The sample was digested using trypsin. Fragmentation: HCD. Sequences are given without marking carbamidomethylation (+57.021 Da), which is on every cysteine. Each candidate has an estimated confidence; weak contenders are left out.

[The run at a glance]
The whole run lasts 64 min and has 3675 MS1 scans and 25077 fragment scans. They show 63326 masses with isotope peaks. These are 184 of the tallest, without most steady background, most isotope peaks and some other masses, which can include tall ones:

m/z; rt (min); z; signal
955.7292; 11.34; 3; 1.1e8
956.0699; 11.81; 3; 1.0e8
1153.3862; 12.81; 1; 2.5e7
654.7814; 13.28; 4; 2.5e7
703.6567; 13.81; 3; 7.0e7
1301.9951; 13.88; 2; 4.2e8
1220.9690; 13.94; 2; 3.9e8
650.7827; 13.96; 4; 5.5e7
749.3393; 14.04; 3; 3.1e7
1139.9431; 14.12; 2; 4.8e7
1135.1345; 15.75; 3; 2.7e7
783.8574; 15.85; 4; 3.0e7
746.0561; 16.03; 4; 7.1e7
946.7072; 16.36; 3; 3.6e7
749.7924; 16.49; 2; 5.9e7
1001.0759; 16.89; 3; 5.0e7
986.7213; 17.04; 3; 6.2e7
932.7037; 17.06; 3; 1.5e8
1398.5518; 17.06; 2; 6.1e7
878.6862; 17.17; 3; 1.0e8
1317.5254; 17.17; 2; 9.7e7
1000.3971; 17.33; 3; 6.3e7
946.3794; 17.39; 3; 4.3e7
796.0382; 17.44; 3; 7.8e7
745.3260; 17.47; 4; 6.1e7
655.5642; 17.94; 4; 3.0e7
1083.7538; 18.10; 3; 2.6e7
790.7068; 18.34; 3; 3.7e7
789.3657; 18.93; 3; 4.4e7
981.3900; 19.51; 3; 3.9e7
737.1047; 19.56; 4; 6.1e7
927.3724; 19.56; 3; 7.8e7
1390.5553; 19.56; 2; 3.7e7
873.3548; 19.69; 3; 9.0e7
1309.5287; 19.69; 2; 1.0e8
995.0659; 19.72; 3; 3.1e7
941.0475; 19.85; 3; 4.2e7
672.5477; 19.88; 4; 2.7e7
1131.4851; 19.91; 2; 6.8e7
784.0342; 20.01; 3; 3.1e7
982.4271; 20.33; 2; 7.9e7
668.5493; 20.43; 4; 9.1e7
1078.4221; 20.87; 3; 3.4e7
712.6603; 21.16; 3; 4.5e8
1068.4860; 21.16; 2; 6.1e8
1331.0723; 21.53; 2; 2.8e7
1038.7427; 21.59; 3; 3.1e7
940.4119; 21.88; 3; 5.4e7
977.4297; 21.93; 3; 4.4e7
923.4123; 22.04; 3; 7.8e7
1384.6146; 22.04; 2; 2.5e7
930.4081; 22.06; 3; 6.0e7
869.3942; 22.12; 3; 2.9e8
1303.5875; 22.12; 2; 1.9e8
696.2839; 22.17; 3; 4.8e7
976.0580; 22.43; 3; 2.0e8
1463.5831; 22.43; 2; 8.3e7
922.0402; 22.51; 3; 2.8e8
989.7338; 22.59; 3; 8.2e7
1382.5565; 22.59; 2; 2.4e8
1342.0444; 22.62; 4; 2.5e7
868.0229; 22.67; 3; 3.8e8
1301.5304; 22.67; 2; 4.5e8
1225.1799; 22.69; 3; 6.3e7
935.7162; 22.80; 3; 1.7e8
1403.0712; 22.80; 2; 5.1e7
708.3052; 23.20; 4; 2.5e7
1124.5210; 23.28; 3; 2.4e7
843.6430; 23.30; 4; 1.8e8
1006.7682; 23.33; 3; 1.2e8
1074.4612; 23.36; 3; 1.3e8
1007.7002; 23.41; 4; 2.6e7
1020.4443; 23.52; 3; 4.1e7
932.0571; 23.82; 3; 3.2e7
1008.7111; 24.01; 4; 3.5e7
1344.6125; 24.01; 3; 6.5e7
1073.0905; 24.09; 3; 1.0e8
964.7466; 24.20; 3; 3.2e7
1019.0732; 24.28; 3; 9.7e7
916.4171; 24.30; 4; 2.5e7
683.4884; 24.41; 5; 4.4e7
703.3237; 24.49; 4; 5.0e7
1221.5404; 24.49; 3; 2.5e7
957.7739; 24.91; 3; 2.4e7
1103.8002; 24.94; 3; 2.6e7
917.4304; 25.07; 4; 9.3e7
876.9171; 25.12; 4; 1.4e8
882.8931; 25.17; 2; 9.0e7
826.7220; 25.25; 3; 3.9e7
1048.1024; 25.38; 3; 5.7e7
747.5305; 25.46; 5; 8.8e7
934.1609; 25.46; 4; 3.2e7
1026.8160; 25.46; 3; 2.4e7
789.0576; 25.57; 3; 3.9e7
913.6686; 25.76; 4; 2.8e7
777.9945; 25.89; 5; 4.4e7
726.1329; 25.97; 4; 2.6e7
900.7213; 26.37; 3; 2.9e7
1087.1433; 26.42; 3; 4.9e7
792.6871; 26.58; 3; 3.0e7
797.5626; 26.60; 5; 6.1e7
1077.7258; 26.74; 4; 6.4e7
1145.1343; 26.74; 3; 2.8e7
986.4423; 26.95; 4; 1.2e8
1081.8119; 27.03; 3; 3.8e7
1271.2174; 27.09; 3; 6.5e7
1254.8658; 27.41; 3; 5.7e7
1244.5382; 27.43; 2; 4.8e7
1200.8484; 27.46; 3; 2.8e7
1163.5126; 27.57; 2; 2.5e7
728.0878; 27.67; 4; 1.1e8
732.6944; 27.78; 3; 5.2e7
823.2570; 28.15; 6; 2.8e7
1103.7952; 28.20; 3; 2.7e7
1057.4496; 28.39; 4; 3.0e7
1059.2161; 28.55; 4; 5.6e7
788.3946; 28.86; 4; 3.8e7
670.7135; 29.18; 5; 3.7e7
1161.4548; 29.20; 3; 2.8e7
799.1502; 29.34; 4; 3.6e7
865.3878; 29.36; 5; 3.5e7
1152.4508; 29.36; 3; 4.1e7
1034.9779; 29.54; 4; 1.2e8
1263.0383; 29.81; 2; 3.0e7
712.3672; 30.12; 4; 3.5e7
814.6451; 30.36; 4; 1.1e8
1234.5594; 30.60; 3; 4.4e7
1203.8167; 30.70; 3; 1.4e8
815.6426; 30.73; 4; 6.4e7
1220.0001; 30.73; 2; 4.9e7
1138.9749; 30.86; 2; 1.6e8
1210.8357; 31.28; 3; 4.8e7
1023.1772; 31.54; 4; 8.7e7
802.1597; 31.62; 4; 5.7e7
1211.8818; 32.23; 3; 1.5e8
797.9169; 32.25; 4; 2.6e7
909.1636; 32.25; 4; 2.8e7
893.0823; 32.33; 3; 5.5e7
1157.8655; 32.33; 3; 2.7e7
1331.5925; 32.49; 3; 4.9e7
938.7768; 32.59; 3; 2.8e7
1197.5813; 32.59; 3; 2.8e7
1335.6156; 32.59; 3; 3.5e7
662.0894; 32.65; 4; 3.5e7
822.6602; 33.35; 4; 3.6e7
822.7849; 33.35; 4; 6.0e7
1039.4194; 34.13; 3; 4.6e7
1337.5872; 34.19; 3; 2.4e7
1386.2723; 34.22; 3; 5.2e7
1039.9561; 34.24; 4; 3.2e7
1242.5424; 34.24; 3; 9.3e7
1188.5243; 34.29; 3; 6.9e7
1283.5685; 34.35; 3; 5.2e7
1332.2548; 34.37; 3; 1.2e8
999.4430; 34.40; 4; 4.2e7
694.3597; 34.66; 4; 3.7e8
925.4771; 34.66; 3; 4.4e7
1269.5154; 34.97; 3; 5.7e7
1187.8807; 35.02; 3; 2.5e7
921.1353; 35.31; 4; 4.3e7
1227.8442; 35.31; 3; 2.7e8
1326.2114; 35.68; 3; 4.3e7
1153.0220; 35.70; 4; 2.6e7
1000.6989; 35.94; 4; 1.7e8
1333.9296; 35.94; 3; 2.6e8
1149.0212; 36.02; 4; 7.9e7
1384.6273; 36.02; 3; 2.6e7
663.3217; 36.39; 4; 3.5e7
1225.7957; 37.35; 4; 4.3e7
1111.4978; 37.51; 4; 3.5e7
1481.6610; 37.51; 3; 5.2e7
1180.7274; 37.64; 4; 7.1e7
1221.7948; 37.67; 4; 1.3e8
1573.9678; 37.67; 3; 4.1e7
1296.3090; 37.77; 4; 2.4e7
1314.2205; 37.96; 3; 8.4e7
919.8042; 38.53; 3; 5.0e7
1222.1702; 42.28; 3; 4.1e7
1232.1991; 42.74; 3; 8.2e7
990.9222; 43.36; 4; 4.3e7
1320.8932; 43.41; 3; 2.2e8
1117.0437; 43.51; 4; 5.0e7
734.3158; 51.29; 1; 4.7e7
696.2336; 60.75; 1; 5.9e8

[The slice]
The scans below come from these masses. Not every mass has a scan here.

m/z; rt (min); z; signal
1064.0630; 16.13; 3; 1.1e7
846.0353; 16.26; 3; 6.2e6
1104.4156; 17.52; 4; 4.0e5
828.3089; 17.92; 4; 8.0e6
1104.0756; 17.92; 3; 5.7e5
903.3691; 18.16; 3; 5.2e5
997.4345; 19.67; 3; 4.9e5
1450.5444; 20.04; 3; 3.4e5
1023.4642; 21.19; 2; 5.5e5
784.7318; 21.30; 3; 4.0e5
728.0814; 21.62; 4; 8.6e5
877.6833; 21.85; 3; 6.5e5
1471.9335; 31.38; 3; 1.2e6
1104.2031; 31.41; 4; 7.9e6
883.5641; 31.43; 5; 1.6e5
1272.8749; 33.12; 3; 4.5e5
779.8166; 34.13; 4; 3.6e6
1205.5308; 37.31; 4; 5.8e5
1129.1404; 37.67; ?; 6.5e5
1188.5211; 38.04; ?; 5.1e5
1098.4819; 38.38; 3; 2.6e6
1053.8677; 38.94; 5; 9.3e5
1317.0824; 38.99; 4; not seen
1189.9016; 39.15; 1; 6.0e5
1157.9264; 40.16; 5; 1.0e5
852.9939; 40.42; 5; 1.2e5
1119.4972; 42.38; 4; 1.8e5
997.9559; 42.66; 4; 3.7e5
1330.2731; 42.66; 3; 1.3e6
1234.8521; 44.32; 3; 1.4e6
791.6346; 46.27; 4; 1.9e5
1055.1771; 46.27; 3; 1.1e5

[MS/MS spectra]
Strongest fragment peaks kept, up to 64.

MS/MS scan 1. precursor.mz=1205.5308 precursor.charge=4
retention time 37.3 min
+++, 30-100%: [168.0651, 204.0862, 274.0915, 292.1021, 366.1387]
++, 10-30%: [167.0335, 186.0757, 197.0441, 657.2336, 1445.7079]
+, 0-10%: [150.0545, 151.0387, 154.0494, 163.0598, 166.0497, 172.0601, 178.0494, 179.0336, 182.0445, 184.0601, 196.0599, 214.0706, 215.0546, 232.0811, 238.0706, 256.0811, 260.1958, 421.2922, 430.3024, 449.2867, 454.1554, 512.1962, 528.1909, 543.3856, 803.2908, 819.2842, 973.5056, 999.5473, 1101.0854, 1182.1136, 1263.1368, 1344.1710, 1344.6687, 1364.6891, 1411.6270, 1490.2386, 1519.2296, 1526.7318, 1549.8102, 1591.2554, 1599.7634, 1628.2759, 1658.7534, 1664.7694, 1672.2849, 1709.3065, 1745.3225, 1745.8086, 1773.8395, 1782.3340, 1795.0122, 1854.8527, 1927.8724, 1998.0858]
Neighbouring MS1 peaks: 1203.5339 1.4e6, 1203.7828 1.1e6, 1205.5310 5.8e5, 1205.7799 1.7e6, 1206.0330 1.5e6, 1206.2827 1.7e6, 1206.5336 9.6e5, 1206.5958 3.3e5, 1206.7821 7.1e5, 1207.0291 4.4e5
Identified fragments: 168.0651 is HexNAc-2H2O oxonium | 186.0757 is HexNAc-H2O oxonium | 204.0862 is HexNAc oxonium | 260.1958 is y2+ | 274.0915 is NeuAc-H2O oxonium | 292.1021 is NeuAc oxonium | 366.1387 is HexHexNAc oxonium | 421.2922 is a4+ | 430.3024 is y4+ | 449.2867 is b4+ | 512.1962 is HexHexNAcFuc oxonium | 528.1909 is Hex2HexNAc oxonium | 543.3856 is y5+ | 657.2336 is HexHexNAcNeuAc oxonium | 999.5473 is Y1++ | 1101.0854 is Y2++ | 1182.1136 is Y3++ | 1263.1368 is Y4++ | 1344.1710 is Y5++ | 1344.6687 is Y5++ isotope | 1795.0122 is Y0+ | 1998.0858 is Y1+
Peptide matches:
1. VVLHPNYSQVDIGLIK, glycosylated (about 3024 Da of glycan, composition uncertain), probability 0.90

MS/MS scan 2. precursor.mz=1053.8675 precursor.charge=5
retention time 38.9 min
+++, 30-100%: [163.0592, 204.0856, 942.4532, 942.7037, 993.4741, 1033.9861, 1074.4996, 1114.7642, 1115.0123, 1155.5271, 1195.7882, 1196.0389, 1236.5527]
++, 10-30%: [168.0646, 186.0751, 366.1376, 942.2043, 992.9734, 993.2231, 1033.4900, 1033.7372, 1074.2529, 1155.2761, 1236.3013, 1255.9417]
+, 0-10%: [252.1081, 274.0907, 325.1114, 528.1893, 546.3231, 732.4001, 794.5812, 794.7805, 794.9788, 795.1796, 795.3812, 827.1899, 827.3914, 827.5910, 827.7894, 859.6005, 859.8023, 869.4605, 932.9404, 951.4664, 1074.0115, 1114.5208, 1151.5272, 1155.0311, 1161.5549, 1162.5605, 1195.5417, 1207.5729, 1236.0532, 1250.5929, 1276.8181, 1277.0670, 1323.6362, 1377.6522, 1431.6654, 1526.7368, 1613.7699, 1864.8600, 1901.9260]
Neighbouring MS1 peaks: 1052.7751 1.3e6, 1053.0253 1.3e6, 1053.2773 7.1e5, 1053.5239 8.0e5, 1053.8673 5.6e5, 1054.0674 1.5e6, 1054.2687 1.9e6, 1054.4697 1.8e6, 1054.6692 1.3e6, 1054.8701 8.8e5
Identified fragments: none
Peptide matches: not identified

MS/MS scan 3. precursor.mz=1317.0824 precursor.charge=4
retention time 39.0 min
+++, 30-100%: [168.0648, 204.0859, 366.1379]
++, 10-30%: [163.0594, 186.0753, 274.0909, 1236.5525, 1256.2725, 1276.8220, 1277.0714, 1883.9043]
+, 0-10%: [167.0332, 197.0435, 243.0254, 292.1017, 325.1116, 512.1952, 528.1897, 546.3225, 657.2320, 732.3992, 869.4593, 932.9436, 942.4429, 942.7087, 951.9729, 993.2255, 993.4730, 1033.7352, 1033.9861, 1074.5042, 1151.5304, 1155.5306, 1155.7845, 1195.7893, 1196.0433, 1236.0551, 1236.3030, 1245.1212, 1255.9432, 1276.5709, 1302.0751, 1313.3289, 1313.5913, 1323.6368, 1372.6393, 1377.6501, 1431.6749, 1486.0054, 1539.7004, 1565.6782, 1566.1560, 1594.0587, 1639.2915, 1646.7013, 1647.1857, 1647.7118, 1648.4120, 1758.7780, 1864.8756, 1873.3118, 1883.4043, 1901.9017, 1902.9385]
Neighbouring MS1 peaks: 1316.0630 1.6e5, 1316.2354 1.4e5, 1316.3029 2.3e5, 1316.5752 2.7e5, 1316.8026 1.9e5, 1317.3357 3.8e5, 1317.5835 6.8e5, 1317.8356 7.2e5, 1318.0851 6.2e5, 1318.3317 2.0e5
Identified fragments: none
Peptide matches: no peptide assigned

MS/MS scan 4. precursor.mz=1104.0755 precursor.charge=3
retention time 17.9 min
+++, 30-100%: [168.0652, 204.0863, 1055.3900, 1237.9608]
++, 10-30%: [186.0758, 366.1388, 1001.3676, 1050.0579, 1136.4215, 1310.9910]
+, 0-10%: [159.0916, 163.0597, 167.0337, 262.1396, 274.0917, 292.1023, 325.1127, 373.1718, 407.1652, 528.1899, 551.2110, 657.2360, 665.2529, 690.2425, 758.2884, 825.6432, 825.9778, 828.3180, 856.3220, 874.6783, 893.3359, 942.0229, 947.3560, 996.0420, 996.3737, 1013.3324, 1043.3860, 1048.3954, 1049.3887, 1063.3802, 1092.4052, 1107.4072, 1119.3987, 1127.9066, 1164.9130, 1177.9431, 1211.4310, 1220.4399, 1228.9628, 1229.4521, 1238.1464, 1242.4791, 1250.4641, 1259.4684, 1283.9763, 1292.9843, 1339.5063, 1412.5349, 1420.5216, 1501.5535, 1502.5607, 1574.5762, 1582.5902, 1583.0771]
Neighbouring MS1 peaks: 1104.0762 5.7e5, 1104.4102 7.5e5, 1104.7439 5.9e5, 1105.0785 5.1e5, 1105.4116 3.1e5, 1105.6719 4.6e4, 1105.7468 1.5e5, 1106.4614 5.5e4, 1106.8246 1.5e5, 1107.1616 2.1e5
Identified fragments: 159.0916 is immonium W | 168.0652 is HexNAc-2H2O oxonium | 186.0758 is HexNAc-H2O oxonium | 204.0863 is HexNAc oxonium | 262.1396 is y2+ | 366.1388 is HexHexNAc oxonium | 373.1718 is y3-H2O+ | 528.1899 is Hex2HexNAc oxonium | 551.2110 is y4+ | 665.2529 is y5+ | 825.6432 is Y1+++ | 825.9778 is Y1+++ isotope | 828.3180 is y6+ | 893.3359 is Y2+++ | 942.0229 is Y2+Fuc+++ | 947.3560 is Y3+++ | 1001.3676 is Y4+++ | 1013.3324 is b8-NH3+ | 1043.3860 is y17++ | 1048.3954 is y8+ | 1055.3900 is Y5+++ | 1063.3802 is b17++ | 1136.4215 is Y0++ | 1237.9608 is Y1++ | 1242.4791 is y10+ | 1310.9910 is Y1+Fuc++ | 1339.5063 is Y2++ | 1412.5349 is Y2+Fuc++ | 1420.5216 is Y3++ | 1501.5535 is Y4++ | 1582.5902 is Y5++
Peptide matches:
1. WGQNCSCHHGGYYNCEDK with an N-glycan of about 1038 Da, composition not settled, probability 0.90

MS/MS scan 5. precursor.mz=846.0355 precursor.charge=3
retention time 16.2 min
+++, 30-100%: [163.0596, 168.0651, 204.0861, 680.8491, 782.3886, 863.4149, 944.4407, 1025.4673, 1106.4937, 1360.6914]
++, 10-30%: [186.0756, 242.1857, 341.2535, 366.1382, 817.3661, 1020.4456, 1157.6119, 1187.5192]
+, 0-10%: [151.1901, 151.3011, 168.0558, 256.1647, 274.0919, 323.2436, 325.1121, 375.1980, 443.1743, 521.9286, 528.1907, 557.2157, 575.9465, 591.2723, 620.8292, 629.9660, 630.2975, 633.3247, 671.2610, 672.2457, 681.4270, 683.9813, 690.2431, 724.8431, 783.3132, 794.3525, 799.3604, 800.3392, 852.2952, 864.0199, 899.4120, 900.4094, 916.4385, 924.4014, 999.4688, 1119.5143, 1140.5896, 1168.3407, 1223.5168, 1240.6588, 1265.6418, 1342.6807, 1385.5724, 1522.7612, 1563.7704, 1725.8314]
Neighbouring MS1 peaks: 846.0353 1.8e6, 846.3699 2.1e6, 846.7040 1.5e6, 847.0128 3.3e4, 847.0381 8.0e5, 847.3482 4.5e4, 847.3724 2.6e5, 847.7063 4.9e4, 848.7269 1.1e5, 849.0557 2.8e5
Identified fragments: 168.0651 is HexNAc-2H2O oxonium | 186.0756 is HexNAc-H2O oxonium | 204.0861 is HexNAc oxonium | 242.1857 is b2+ | 323.2436 is b3-H2O+ | 341.2535 is b3+ | 366.1382 is HexHexNAc oxonium | 375.1980 is y3+ | 443.1743 is int PESE | 521.9286 is Y2+++ | 528.1907 is Hex2HexNAc oxonium | 557.2157 is int PESEN | 575.9465 is Y3+++ | 591.2723 is y5+ | 629.9660 is Y4+++ | 630.2975 is Y4+++ isotope | 671.2610 is int PESENN | 680.8491 is Y1++ | 683.9813 is Y5+++ | 782.3886 is Y2++ | 799.3604 is y7-H2O+ | 800.3392 is y7-NH3+ | 817.3661 is y7+ | 863.4149 is Y3++ | 899.4120 is y8-NH3+ | 916.4385 is y8+ | 944.4407 is Y4++ | 1025.4673 is Y5++ | 1157.6119 is Y0+ | 1360.6914 is Y1+ | 1563.7704 is Y2+ | 1725.8314 is Y3+
Peptide matches:
1. LKVPESENNK carrying about 1378 Da of N-glycan of unsettled composition, probability 0.90

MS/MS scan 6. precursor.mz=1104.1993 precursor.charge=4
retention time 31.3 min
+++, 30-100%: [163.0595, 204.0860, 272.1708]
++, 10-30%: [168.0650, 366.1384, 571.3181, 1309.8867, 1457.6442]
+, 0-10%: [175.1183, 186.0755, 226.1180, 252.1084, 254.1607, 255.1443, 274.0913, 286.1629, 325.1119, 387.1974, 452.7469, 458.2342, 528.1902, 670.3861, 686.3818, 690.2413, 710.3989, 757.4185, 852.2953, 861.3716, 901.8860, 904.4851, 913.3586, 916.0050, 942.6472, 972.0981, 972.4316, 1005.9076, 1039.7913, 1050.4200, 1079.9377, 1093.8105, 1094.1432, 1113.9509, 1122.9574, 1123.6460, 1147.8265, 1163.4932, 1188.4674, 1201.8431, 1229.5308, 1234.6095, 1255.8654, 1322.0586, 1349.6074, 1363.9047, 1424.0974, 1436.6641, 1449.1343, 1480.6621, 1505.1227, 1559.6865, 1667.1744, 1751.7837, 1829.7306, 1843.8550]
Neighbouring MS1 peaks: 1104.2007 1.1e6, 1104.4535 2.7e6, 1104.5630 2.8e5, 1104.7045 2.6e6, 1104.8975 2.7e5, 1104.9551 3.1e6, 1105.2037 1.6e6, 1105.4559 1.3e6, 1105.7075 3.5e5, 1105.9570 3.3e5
Identified fragments: 168.0650 is HexNAc-2H2O oxonium | 175.1183 is y1+ | 186.0755 is HexNAc-H2O oxonium | 204.0860 is HexNAc oxonium | 252.1084 is b2+ | 254.1607 is y2-H2O+ | 255.1443 is y2-NH3+ | 272.1708 is y2+ | 286.1629 is y5++ | 366.1384 is HexHexNAc oxonium | 387.1974 is y3+ | 452.7469 is y8++ | 458.2342 is y4+ | 528.1902 is Hex2HexNAc oxonium | 571.3181 is y5+ | 670.3861 is y6+ | 757.4185 is y7+ | 904.4851 is y8+ | 972.0981 is Y1+++ | 972.4316 is Y1+++ isotope | 1039.7913 is Y2+++ | 1093.8105 is Y3+++ | 1094.1432 is Y3+++ isotope | 1147.8265 is Y4+++ | 1201.8431 is Y5+++ | 1234.6095 is y11+ | 1436.6641 is y13+ | 1457.6442 is Y1++ | 1751.7837 is y15+
Peptide matches:
1. HNN[Glycan:HexNAc2Hex8]DTQHIWESDSNEFSVIADPR, probability 0.90

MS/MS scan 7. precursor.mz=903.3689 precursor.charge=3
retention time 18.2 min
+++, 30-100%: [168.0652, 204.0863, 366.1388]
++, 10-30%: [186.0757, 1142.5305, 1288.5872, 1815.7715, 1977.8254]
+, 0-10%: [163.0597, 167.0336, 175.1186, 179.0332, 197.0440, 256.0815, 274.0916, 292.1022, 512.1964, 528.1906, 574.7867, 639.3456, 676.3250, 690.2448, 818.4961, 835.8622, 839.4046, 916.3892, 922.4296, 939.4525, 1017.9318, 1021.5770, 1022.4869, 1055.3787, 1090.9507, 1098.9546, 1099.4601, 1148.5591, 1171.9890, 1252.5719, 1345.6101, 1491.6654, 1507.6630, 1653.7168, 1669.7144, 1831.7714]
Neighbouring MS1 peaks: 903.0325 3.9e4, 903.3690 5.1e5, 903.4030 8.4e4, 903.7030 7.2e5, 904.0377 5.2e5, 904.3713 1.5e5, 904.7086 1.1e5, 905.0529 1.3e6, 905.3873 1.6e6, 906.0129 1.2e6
Identified fragments: 168.0652 is HexNAc-2H2O oxonium | 175.1186 is y1+ | 186.0757 is HexNAc-H2O oxonium | 204.0863 is HexNAc oxonium | 366.1388 is HexHexNAc oxonium | 512.1964 is HexHexNAcFuc oxonium | 528.1906 is Hex2HexNAc oxonium | 639.3456 is y5+ | 916.3892 is Y5++ | 939.4525 is Y0+ | 1142.5305 is Y1+ | 1288.5872 is Y1+Fuc+ | 1345.6101 is Y2+ | 1491.6654 is Y2+Fuc+ | 1507.6630 is Y3+ | 1669.7144 is Y4+ | 1831.7714 is Y5+
Peptide matches:
1. ANDTSYIR plus an N-glycan near 1769 Da; its composition is open, probability 0.90

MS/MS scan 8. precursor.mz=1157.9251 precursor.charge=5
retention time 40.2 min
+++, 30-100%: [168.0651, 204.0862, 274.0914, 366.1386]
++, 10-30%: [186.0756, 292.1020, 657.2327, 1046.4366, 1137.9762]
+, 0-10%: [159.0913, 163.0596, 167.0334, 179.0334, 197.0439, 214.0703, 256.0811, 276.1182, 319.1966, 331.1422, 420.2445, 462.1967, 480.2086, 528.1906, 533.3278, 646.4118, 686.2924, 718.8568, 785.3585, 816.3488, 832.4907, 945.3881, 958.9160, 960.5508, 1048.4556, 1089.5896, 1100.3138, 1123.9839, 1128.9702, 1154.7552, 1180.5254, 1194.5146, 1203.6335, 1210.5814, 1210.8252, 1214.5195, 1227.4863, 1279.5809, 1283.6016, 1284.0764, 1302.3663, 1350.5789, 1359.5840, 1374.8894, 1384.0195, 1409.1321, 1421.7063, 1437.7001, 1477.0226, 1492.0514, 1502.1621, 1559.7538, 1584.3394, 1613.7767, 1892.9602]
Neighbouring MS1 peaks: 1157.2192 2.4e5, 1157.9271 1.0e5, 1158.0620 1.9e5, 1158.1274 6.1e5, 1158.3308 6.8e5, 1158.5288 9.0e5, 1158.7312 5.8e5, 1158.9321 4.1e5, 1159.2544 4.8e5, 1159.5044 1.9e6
Identified fragments: none
Peptide matches: unassigned

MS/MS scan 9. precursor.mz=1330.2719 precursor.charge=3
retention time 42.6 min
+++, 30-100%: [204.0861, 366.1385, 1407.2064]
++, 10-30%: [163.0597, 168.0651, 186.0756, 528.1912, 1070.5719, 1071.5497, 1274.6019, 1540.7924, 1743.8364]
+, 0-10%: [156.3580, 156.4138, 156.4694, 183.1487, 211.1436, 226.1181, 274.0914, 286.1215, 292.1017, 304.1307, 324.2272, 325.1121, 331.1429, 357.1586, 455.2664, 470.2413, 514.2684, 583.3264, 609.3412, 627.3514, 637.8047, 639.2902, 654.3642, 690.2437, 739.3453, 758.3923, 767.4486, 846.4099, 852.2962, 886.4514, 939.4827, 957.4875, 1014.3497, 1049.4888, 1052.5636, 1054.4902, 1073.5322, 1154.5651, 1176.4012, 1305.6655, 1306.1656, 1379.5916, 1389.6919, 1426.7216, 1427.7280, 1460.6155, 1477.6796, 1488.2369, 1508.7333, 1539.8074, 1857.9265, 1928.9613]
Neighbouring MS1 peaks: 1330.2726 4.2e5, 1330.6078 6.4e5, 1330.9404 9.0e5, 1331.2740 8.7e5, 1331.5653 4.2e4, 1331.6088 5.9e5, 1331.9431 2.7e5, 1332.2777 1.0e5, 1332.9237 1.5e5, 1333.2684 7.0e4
Identified fragments: 168.0651 is HexNAc-2H2O oxonium | 183.1487 is int PL-CO | 186.0756 is HexNAc-H2O oxonium | 204.0861 is HexNAc oxonium | 211.1436 is int PL | 226.1181 is int PQ | 286.1215 is b3-H2O+ | 304.1307 is b3+ | 324.2272 is int PLL | 331.1429 is int MQA | 357.1586 is int PMQ | 366.1385 is HexHexNAc oxonium | 455.2664 is int PLLM | 470.2413 is int PMGAL | 514.2684 is b5+ | 528.1912 is Hex2HexNAc oxonium | 583.3264 is int PLLMQ | 609.3412 is b6-H2O+ | 627.3514 is b6+ | 639.2902 is int PQGPMQ | 654.3642 is int PLLMQA | 758.3923 is b7+ | 846.4099 is y8+ | 886.4514 is b8+ | 939.4827 is b9-H2O+ | 957.4875 is b9+ | 1052.5636 is b10-H2O+ | 1054.4902 is y10-NH3+ | 1070.5719 is b10+ | 1305.6655 is Y0++ | 1306.1656 is Y0++ isotope | 1407.2064 is Y1++ | 1426.7216 is b14+ | 1427.7280 is b14+ isotope | 1508.7333 is Y2++ | 1539.8074 is b15+
Peptide matches:
1. MATPLLMQALPMGALPQGPMQNATK plus an N-glycan near 1378 Da; its composition is open, probability 0.90

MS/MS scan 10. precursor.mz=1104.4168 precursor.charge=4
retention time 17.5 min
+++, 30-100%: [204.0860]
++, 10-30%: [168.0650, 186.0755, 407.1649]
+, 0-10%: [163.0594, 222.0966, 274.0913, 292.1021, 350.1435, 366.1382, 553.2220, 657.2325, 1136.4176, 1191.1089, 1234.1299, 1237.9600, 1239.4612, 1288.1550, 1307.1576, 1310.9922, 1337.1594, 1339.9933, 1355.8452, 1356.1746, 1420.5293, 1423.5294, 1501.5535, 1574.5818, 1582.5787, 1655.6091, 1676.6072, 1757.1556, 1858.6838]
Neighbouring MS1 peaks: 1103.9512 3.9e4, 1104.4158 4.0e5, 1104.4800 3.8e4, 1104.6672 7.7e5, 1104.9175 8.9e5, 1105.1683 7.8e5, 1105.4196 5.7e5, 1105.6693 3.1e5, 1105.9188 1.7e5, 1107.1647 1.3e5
Identified fragments: none
Peptide matches: no reliable match

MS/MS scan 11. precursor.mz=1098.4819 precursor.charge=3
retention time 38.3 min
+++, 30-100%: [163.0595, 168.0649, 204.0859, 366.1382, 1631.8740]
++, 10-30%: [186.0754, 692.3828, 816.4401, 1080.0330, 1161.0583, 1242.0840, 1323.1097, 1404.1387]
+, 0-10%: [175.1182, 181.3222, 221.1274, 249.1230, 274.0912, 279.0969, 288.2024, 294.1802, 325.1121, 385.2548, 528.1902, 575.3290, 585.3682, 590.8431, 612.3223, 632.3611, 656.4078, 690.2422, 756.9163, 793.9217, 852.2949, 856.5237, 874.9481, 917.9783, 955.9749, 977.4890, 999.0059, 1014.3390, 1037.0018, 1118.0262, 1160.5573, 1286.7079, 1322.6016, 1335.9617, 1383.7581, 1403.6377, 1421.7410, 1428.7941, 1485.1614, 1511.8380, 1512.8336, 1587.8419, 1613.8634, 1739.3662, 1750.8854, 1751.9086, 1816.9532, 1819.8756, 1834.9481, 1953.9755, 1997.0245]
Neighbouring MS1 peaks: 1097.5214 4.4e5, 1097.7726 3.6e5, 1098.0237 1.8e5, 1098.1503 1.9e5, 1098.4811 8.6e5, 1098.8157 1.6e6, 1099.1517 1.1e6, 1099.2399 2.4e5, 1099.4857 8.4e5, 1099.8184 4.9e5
Identified fragments: 168.0649 is HexNAc-2H2O oxonium | 175.1182 is y1+ | 186.0754 is HexNAc-H2O oxonium | 204.0859 is HexNAc oxonium | 279.0969 is b2+ | 288.2024 is y2+ | 366.1382 is HexHexNAc oxonium | 385.2548 is y3+ | 528.1902 is Hex2HexNAc oxonium | 585.3682 is y5+ | 656.4078 is y6+ | 856.5237 is y8+ | 977.4890 is Y1++ | 1750.8854 is Y0+ | 1953.9755 is Y1+
Peptide matches:
1. DYYPINESLASLPLR carrying about 1541 Da of N-glycan of unsettled composition, taking the precursor as the M+2 isotope peak, probability 0.90

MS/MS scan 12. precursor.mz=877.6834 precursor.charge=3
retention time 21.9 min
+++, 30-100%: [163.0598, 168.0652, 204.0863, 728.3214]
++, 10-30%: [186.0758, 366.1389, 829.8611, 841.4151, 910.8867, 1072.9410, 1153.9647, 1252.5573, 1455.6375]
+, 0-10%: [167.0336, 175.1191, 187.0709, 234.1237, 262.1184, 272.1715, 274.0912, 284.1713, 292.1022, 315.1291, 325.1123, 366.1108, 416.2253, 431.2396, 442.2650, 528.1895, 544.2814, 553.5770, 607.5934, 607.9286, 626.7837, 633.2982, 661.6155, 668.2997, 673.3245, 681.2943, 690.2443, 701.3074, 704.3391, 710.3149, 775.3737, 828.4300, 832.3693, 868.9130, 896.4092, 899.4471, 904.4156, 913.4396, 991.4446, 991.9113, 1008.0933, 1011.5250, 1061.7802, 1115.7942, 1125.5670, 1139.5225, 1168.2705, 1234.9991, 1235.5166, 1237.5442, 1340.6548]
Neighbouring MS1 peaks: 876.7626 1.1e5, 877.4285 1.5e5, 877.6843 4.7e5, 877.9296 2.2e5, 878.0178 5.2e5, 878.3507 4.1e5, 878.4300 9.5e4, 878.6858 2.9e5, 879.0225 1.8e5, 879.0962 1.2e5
Identified fragments: 168.0652 is HexNAc-2H2O oxonium | 186.0758 is HexNAc-H2O oxonium | 204.0863 is HexNAc oxonium | 234.1237 is a2+ | 262.1184 is b2+ | 284.1713 is y2+ | 366.1389 is HexHexNAc oxonium | 431.2396 is y3+ | 528.1895 is Hex2HexNAc oxonium | 553.5770 is Y2+++ | 607.5934 is Y3+++ | 607.9286 is Y3+++ isotope | 626.7837 is Y0++ | 633.2982 is y5+ | 661.6155 is Y4+++ | 704.3391 is y6+ | 728.3214 is Y1++ | 775.3737 is y7+ | 829.8611 is Y2++ | 904.4156 is y8+ | 910.8867 is Y3++ | 991.4446 is y9+ | 991.9113 is Y4++ | 1072.9410 is Y5++ | 1252.5573 is Y0+ | 1455.6375 is Y1+
Peptide matches:
1. NFSEAASDFHK with an N-glycan of about 1378 Da, composition not settled, probability 0.90

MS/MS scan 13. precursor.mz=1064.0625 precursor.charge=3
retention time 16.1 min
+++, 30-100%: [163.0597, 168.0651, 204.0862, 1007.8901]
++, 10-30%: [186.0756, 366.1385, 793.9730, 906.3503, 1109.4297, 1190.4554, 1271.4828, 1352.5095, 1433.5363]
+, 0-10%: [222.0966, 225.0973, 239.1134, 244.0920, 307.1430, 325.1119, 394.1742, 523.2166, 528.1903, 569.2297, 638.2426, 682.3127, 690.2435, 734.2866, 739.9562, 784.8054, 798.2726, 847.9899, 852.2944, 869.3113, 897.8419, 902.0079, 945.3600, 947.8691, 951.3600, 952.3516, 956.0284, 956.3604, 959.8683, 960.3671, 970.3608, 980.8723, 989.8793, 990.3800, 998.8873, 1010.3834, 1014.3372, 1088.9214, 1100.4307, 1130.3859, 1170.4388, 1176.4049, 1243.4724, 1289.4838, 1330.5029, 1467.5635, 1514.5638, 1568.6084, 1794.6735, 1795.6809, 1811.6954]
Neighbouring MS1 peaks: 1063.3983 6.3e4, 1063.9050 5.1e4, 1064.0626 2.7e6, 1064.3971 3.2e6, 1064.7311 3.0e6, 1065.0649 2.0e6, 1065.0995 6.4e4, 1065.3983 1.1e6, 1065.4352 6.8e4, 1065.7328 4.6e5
Identified fragments: 168.0651 is HexNAc-2H2O oxonium | 186.0756 is HexNAc-H2O oxonium | 204.0862 is HexNAc oxonium | 225.0973 is int HS | 239.1134 is int TH | 244.0920 is b2+ | 307.1430 is y2+ | 366.1385 is HexHexNAc oxonium | 394.1742 is y3+ | 523.2166 is y4+ | 528.1903 is Hex2HexNAc oxonium | 569.2297 is b5+ | 638.2426 is y5+ | 682.3127 is b6+ | 734.2866 is y12++ | 739.9562 is Y2+++ | 784.8054 is y13++ | 793.9730 is Y3+++ | 798.2726 is y6+ | 847.9899 is Y4+++ | 869.3113 is y7+ | 902.0079 is Y5+++ | 906.3503 is Y0++ | 952.3516 is y8-H2O+ | 970.3608 is y8+ | 1007.8901 is Y1++ | 1109.4297 is Y2++ | 1130.3859 is y9+ | 1190.4554 is Y3++ | 1243.4724 is y10+ | 1271.4828 is b11-H2O+ | 1289.4838 is b11+ | 1330.5029 is y11+ | 1352.5095 is Y5++ | 1467.5635 is y12+ | 1568.6084 is y13+ | 1811.6954 is Y0+
Peptide matches:
1. N[Glycan:HexNAc2Hex6]ETHSICTACDESCK, probability 0.90

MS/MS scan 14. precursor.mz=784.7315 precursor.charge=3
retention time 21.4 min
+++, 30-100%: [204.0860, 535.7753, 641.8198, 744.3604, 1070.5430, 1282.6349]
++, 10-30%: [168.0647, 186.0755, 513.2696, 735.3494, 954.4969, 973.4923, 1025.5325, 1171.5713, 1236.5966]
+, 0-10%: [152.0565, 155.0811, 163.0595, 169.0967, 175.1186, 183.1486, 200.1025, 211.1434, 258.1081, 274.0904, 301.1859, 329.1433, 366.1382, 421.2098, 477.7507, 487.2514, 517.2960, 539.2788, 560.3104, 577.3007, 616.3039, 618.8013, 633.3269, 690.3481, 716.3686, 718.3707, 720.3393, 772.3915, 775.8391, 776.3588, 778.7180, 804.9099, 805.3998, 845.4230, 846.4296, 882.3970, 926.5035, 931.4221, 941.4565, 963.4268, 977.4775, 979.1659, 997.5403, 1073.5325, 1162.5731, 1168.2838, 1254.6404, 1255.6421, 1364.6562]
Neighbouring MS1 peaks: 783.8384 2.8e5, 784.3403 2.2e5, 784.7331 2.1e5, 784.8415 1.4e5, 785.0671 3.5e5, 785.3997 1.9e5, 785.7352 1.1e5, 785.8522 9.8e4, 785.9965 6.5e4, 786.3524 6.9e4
Identified fragments: 169.0967 is int PA | 183.1486 is int PL-CO | 200.1025 is int AQ | 211.1434 is int PL | 258.1081 is int EQ | 329.1433 is int AQE | 421.2098 is b8++ | 477.7507 is b9++ | 487.2514 is y11++ | 513.2696 is b10++ | 517.2960 is y5+ | 535.7753 is y12++ | 539.2788 is int PLAQE | 577.3007 is b11++ | 616.3039 is b6+ | 641.8198 is b12++ | 690.3481 is b13++ | 716.3686 is a7+ | 718.3707 is y8+ | 744.3604 is b7+ | 778.7180 is precursor-H2O+++ | 804.9099 is y17++ | 805.3998 is y9+ | 926.5035 is a9+ | 954.4969 is b9+ | 973.4923 is y11+ | 997.5403 is a10+ | 1025.5325 is b10+ | 1070.5430 is y12+ | 1254.6404 is a12+ | 1255.6421 is a12+ isotope | 1282.6349 is b12+
Peptide matches:
1. RATASEQPLAQEPPASGGSPATTK, probability 0.99

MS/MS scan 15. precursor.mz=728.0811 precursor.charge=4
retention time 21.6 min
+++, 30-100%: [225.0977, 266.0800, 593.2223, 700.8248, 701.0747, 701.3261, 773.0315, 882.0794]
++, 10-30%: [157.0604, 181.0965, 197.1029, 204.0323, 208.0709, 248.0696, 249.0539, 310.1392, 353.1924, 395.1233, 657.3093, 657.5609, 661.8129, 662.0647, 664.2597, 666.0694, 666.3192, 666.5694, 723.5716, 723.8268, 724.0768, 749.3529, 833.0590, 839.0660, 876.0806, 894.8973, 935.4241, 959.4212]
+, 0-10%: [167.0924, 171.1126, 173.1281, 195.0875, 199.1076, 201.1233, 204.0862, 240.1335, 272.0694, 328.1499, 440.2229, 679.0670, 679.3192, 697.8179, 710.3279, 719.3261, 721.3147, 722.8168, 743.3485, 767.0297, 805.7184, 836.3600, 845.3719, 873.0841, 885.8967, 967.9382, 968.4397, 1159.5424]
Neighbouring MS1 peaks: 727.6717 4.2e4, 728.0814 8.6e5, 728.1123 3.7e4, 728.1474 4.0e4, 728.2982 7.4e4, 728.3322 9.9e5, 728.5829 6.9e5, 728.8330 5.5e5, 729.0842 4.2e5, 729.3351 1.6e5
Identified fragments: 171.1126 is int VA | 173.1281 is int VT-CO | 181.0965 is int PT-H2O | 197.1029 is a2+ | 199.1076 is int PT | 201.1233 is int VT | 225.0977 is b2+ | 248.0696 is y2-H2O+ | 266.0800 is y2+ | 310.1392 is int PTE-H2O | 328.1499 is int PTE | 353.1924 is b3+ | 395.1233 is y3+ | 440.2229 is b4+ | 593.2223 is y5+ | 664.2597 is y6+ | 722.8168 is b12++ | 723.5716 is precursor-H2O++++ | 723.8268 is precursor-NH3++++ | 724.0768 is precursor-NH3++++ isotope | 749.3529 is b20+++ | 773.0315 is b21+++ | 836.3600 is b15-H2O++ | 839.0660 is b23+++ | 845.3719 is b15++ | 882.0794 is b24+++ | 885.8967 is b16-H2O++ | 894.8973 is b16++ | 935.4241 is b25+++ | 959.4212 is b17++
Peptide matches:
1. SHKSYSCQVTHEGSTVEKTVAPTECS, probability 0.90

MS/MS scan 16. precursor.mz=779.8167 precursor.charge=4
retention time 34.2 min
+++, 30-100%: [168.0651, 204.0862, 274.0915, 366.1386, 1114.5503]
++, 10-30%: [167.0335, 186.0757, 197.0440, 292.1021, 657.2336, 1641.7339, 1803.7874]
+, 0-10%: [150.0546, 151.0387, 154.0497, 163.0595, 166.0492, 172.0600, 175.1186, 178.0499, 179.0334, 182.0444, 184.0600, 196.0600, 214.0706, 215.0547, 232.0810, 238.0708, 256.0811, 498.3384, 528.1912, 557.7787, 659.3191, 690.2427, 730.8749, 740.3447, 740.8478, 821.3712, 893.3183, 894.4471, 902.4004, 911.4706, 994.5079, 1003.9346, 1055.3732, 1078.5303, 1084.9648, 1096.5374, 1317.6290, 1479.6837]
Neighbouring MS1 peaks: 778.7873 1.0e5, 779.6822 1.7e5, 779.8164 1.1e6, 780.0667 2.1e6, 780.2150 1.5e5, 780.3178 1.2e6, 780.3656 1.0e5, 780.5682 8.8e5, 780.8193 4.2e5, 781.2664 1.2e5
Identified fragments: none
Peptide matches: unassigned

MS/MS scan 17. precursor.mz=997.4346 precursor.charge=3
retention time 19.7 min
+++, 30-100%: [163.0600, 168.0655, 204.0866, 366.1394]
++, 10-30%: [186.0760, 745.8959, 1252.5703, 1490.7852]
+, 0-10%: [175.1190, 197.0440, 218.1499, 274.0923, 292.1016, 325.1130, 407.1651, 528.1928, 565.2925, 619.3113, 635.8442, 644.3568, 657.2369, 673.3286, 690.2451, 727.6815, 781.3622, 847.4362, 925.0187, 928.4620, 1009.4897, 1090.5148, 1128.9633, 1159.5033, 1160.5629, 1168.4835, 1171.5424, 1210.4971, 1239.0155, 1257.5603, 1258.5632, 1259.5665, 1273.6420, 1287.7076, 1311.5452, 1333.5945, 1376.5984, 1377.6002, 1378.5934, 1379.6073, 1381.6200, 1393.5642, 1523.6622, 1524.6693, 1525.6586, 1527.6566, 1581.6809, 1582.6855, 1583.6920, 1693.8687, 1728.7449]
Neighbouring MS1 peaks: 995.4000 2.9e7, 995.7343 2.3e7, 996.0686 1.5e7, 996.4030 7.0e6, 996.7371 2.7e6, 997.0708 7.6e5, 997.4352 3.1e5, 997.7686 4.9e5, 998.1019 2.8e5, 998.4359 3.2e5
Identified fragments: none
Peptide matches: no peptide assigned

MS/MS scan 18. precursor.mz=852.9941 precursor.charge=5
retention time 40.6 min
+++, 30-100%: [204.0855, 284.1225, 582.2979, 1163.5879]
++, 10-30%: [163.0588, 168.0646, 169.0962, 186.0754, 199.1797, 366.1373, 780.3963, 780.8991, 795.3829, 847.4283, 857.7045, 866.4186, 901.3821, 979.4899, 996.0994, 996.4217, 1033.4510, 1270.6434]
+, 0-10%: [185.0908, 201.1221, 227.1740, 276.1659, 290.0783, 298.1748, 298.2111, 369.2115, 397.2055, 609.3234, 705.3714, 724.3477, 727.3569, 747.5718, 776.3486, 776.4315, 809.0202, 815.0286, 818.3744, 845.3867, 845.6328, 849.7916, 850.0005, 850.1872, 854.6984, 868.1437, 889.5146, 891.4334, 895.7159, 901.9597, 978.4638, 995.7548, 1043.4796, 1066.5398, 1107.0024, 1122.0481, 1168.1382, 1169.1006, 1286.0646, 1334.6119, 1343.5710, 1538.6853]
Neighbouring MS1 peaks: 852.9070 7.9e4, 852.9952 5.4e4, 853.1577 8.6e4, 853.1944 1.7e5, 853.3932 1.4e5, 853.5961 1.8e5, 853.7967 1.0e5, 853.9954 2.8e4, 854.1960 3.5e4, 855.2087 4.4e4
Identified fragments: 284.1225 is int PAD | 290.0783 is b2+ | 298.1748 is int LPS | 369.2115 is int PSLA | 397.2055 is int PADL | 582.2979 is y11++ | 609.3234 is y5+ | 724.3477 is y6+ | 776.3486 is b19+++ | 780.3963 is y15++ | 780.8991 is y15++ isotope | 795.3829 is y7+ | 857.7045 is b21+++ | 866.4186 is y8+ | 901.3821 is b22+++ | 995.7548 is b25+++ | 1033.4510 is b26+++ | 1066.5398 is y10+ | 1107.0024 is b18++ | 1163.5879 is y11+ | 1286.0646 is b21++
Peptide matches:
1. ECCEKPLLEKSHCIAEVENDEMPADLPSLAADFVESK, probability 0.90

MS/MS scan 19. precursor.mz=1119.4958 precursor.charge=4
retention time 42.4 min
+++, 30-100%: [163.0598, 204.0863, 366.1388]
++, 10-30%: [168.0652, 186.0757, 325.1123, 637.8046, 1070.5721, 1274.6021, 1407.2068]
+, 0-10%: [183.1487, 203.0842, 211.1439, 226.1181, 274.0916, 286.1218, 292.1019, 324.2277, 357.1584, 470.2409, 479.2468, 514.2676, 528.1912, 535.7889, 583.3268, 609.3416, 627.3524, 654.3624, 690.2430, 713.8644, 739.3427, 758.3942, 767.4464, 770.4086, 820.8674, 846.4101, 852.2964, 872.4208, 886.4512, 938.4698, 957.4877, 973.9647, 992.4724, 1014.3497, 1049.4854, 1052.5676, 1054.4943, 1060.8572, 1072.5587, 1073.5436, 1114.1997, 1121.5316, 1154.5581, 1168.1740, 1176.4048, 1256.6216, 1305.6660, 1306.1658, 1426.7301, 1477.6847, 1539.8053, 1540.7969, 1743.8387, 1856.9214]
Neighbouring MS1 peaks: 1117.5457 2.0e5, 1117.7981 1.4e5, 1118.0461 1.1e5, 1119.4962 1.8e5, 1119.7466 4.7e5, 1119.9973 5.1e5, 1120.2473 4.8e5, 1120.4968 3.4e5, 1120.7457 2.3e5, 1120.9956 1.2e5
Identified fragments: none
Peptide matches: no confident match

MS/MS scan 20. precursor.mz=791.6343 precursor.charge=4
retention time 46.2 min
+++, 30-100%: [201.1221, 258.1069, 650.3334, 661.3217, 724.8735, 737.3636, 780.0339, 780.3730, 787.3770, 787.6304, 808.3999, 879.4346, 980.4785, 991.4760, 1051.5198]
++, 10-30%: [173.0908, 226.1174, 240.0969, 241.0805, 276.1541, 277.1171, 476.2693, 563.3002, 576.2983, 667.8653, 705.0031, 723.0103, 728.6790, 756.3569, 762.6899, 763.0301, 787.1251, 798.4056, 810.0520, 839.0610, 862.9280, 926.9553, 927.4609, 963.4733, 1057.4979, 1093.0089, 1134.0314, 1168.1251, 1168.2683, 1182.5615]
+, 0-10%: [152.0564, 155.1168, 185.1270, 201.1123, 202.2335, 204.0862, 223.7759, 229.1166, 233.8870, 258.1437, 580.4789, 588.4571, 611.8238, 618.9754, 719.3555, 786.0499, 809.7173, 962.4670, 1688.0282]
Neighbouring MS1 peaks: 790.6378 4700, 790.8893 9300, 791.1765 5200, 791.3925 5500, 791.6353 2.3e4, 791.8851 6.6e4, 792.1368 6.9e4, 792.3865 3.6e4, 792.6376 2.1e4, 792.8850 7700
Identified fragments: 173.0908 is int AT | 185.1270 is int AL | 201.1221 is a2+ | 229.1166 is b2+ | 240.0969 is int EQ-H2O | 258.1069 is int EQ | 258.1437 is y2-H2O+ | 276.1541 is y2+ | 277.1171 is int FE | 476.2693 is y4+ | 563.3002 is y5+ | 650.3334 is y6+ | 661.3217 is b16+++ | 705.0031 is b17+++ | 719.3555 is y7-H2O+ | 724.8735 is b12++ | 728.6790 is b18+++ | 737.3636 is y7+ | 787.1251 is precursor-H2O++++ | 787.3770 is precursor-NH3++++ | 787.6304 is precursor-NH3++++ isotope | 798.4056 is b13++ | 808.3999 is y8+ | 809.7173 is b21+++ | 810.0520 is b21+++ isotope | 862.9280 is b14++ | 879.4346 is y9+ | 926.9553 is b15++ | 927.4609 is b15++ isotope | 962.4670 is y10-H2O+ | 963.4733 is y10-H2O+ isotope | 980.4785 is y10+ | 991.4760 is b16++ | 1051.5198 is y11+ | 1057.4979 is y20++ | 1134.0314 is b19-H2O++ | 1182.5615 is y12+
Peptide matches:
1. DIKEKLCYVALDFEQEMATAASSSSLEK, probability 0.99

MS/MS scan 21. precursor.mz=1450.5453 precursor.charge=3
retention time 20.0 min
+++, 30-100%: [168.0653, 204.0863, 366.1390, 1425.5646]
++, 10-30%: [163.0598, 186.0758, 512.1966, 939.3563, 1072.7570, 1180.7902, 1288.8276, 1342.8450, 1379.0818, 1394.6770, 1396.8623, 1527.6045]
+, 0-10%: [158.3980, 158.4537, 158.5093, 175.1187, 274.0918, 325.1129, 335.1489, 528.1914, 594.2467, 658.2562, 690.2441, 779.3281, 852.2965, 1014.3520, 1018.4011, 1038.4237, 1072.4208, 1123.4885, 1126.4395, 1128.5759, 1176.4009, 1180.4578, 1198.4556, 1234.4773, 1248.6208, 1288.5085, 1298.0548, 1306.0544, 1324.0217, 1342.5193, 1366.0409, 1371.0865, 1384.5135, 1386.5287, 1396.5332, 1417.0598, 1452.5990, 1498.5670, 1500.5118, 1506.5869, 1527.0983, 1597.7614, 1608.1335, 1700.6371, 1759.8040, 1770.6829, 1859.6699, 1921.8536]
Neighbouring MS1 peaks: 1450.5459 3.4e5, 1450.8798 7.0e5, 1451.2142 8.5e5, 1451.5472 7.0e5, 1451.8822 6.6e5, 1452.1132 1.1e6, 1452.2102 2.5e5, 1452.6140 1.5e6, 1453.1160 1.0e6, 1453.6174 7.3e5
Identified fragments: 168.0653 is HexNAc-2H2O oxonium | 175.1187 is y1+ | 186.0758 is HexNAc-H2O oxonium | 204.0863 is HexNAc oxonium | 335.1489 is y2+ | 366.1390 is HexHexNAc oxonium | 528.1914 is Hex2HexNAc oxonium | 594.2467 is y4+ | 779.3281 is y6+ | 939.3563 is y7+ | 1038.4237 is y8+ | 1072.4208 is Y3+++ | 1072.7570 is Y3+++ isotope | 1126.4395 is Y4+++ | 1180.4578 is Y5+++ | 1180.7902 is Y5+++ isotope | 1198.4556 is y9+ | 1324.0217 is Y0++ | 1384.5135 is y11+ | 1425.5646 is Y1++ | 1498.5670 is y12+ | 1527.0983 is Y2++ | 1527.6045 is Y2++ isotope | 1608.1335 is Y3++ | 1859.6699 is y15+
Peptide matches:
1. KENSSEICSNNGECVCGQCVCR with an N-glycan of about 1703 Da, composition not settled, probability 0.90

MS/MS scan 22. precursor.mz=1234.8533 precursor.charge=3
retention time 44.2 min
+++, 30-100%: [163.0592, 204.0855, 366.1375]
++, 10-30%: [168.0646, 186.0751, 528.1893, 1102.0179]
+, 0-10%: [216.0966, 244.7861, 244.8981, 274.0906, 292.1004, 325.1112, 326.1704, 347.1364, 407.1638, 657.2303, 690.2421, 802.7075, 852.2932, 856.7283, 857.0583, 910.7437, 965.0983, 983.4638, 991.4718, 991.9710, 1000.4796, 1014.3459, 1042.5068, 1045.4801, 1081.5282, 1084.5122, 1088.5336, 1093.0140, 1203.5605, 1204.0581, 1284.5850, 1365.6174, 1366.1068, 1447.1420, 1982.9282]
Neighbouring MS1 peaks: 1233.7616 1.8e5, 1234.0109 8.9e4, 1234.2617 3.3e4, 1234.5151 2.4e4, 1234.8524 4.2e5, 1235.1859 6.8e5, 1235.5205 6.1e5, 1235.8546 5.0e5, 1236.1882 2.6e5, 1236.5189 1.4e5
Identified fragments: none
Peptide matches: no confident match

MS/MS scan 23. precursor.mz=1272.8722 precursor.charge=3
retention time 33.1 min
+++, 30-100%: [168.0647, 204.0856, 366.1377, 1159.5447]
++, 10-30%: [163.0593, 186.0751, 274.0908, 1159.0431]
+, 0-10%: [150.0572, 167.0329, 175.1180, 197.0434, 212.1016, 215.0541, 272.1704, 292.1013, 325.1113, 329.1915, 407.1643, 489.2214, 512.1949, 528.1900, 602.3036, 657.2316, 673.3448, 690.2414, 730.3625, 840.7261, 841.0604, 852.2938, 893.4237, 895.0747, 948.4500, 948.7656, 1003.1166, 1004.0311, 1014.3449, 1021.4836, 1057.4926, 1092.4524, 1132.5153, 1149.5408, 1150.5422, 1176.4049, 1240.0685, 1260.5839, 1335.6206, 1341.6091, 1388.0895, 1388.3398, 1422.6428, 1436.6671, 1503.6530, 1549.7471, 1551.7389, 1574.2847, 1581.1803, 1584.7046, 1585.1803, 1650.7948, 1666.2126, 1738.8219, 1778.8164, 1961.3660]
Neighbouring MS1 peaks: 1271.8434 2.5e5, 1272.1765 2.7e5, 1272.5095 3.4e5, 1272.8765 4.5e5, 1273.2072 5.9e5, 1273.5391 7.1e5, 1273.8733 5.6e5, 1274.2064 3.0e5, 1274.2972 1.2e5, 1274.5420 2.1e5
Identified fragments: 168.0647 is HexNAc-2H2O oxonium | 175.1180 is y1+ | 186.0751 is HexNAc-H2O oxonium | 204.0856 is HexNAc oxonium | 272.1704 is y2+ | 329.1915 is y3+ | 366.1377 is HexHexNAc oxonium | 489.2214 is y4+ | 528.1900 is Hex2HexNAc oxonium | 602.3036 is y5+ | 673.3448 is y6+ | 730.3625 is y7+ | 840.7261 is Y2+++ | 841.0604 is Y2+++ isotope | 893.4237 is y8+ | 948.4500 is b8-NH3+ | 948.7656 is Y4+++ | 1021.4836 is y9+ | 1132.5153 is y10-NH3+ | 1149.5408 is y10+ | 1150.5422 is y10+ isotope | 1159.0431 is Y1++ | 1159.5447 is Y1++ isotope | 1260.5839 is Y2++ | 1335.6206 is y11+ | 1341.6091 is Y3++ | 1422.6428 is Y4++ | 1436.6671 is y12+ | 1503.6530 is Y5++ | 1549.7471 is y13+ | 1650.7948 is y14+
Peptide matches:
1. VYNSTLTWQQYGALCGPR plus an N-glycan near 1703 Da; its composition is open, probability 0.90

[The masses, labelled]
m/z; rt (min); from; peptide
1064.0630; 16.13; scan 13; N[Glycan:HexNAc2Hex6]ETHSICTACDESCK
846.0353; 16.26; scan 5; LKVPESENNK, glycosylated (about 1378 Da of glycan, composition uncertain)
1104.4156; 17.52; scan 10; unlabelled
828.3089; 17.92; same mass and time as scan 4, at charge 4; WGQNCSCHHGGYYNCEDK carrying about 1038 Da of N-glycan of unsettled composition
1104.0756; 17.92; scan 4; WGQNCSCHHGGYYNCEDK carrying about 1038 Da of N-glycan of unsettled composition
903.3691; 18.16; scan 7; ANDTSYIR, glycosylated (about 1769 Da of glycan, composition uncertain)
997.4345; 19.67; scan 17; unlabelled
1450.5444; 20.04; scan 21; KENSSEICSNNGECVCGQCVCR plus an N-glycan near 1703 Da; its composition is open
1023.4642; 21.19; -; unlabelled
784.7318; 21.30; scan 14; RATASEQPLAQEPPASGGSPATTK
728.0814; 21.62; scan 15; SHKSYSCQVTHEGSTVEKTVAPTECS
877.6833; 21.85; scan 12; NFSEAASDFHK with an N-glycan of about 1378 Da, composition not settled
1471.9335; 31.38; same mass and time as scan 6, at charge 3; HNN[Glycan:HexNAc2Hex8]DTQHIWESDSNEFSVIADPR
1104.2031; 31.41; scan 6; HNN[Glycan:HexNAc2Hex8]DTQHIWESDSNEFSVIADPR
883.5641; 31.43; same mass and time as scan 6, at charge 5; HNN[Glycan:HexNAc2Hex8]DTQHIWESDSNEFSVIADPR
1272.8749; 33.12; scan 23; VYNSTLTWQQYGALCGPR plus an N-glycan near 1703 Da; its composition is open
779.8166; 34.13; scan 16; unlabelled
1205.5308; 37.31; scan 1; VVLHPNYSQVDIGLIK with an N-glycan of about 3024 Da, composition not settled
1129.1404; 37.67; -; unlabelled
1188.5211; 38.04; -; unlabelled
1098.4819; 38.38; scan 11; DYYPINESLASLPLR with an N-glycan of about 1541 Da, composition not settled, taking the precursor as the M+2 isotope peak
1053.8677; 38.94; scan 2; unlabelled
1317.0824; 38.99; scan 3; unlabelled
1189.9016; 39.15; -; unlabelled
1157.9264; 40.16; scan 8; unlabelled
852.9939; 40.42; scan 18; ECCEKPLLEKSHCIAEVENDEMPADLPSLAADFVESK
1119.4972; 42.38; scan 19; unlabelled
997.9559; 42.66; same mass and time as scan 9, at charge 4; MATPLLMQALPMGALPQGPMQNATK, glycosylated (about 1378 Da of glycan, composition uncertain)
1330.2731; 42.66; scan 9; MATPLLMQALPMGALPQGPMQNATK, glycosylated (about 1378 Da of glycan, composition uncertain)
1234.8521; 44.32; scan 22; unlabelled
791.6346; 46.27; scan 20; DIKEKLCYVALDFEQEMATAASSSSLEK
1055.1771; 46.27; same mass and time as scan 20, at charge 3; DIKEKLCYVALDFEQEMATAASSSSLEK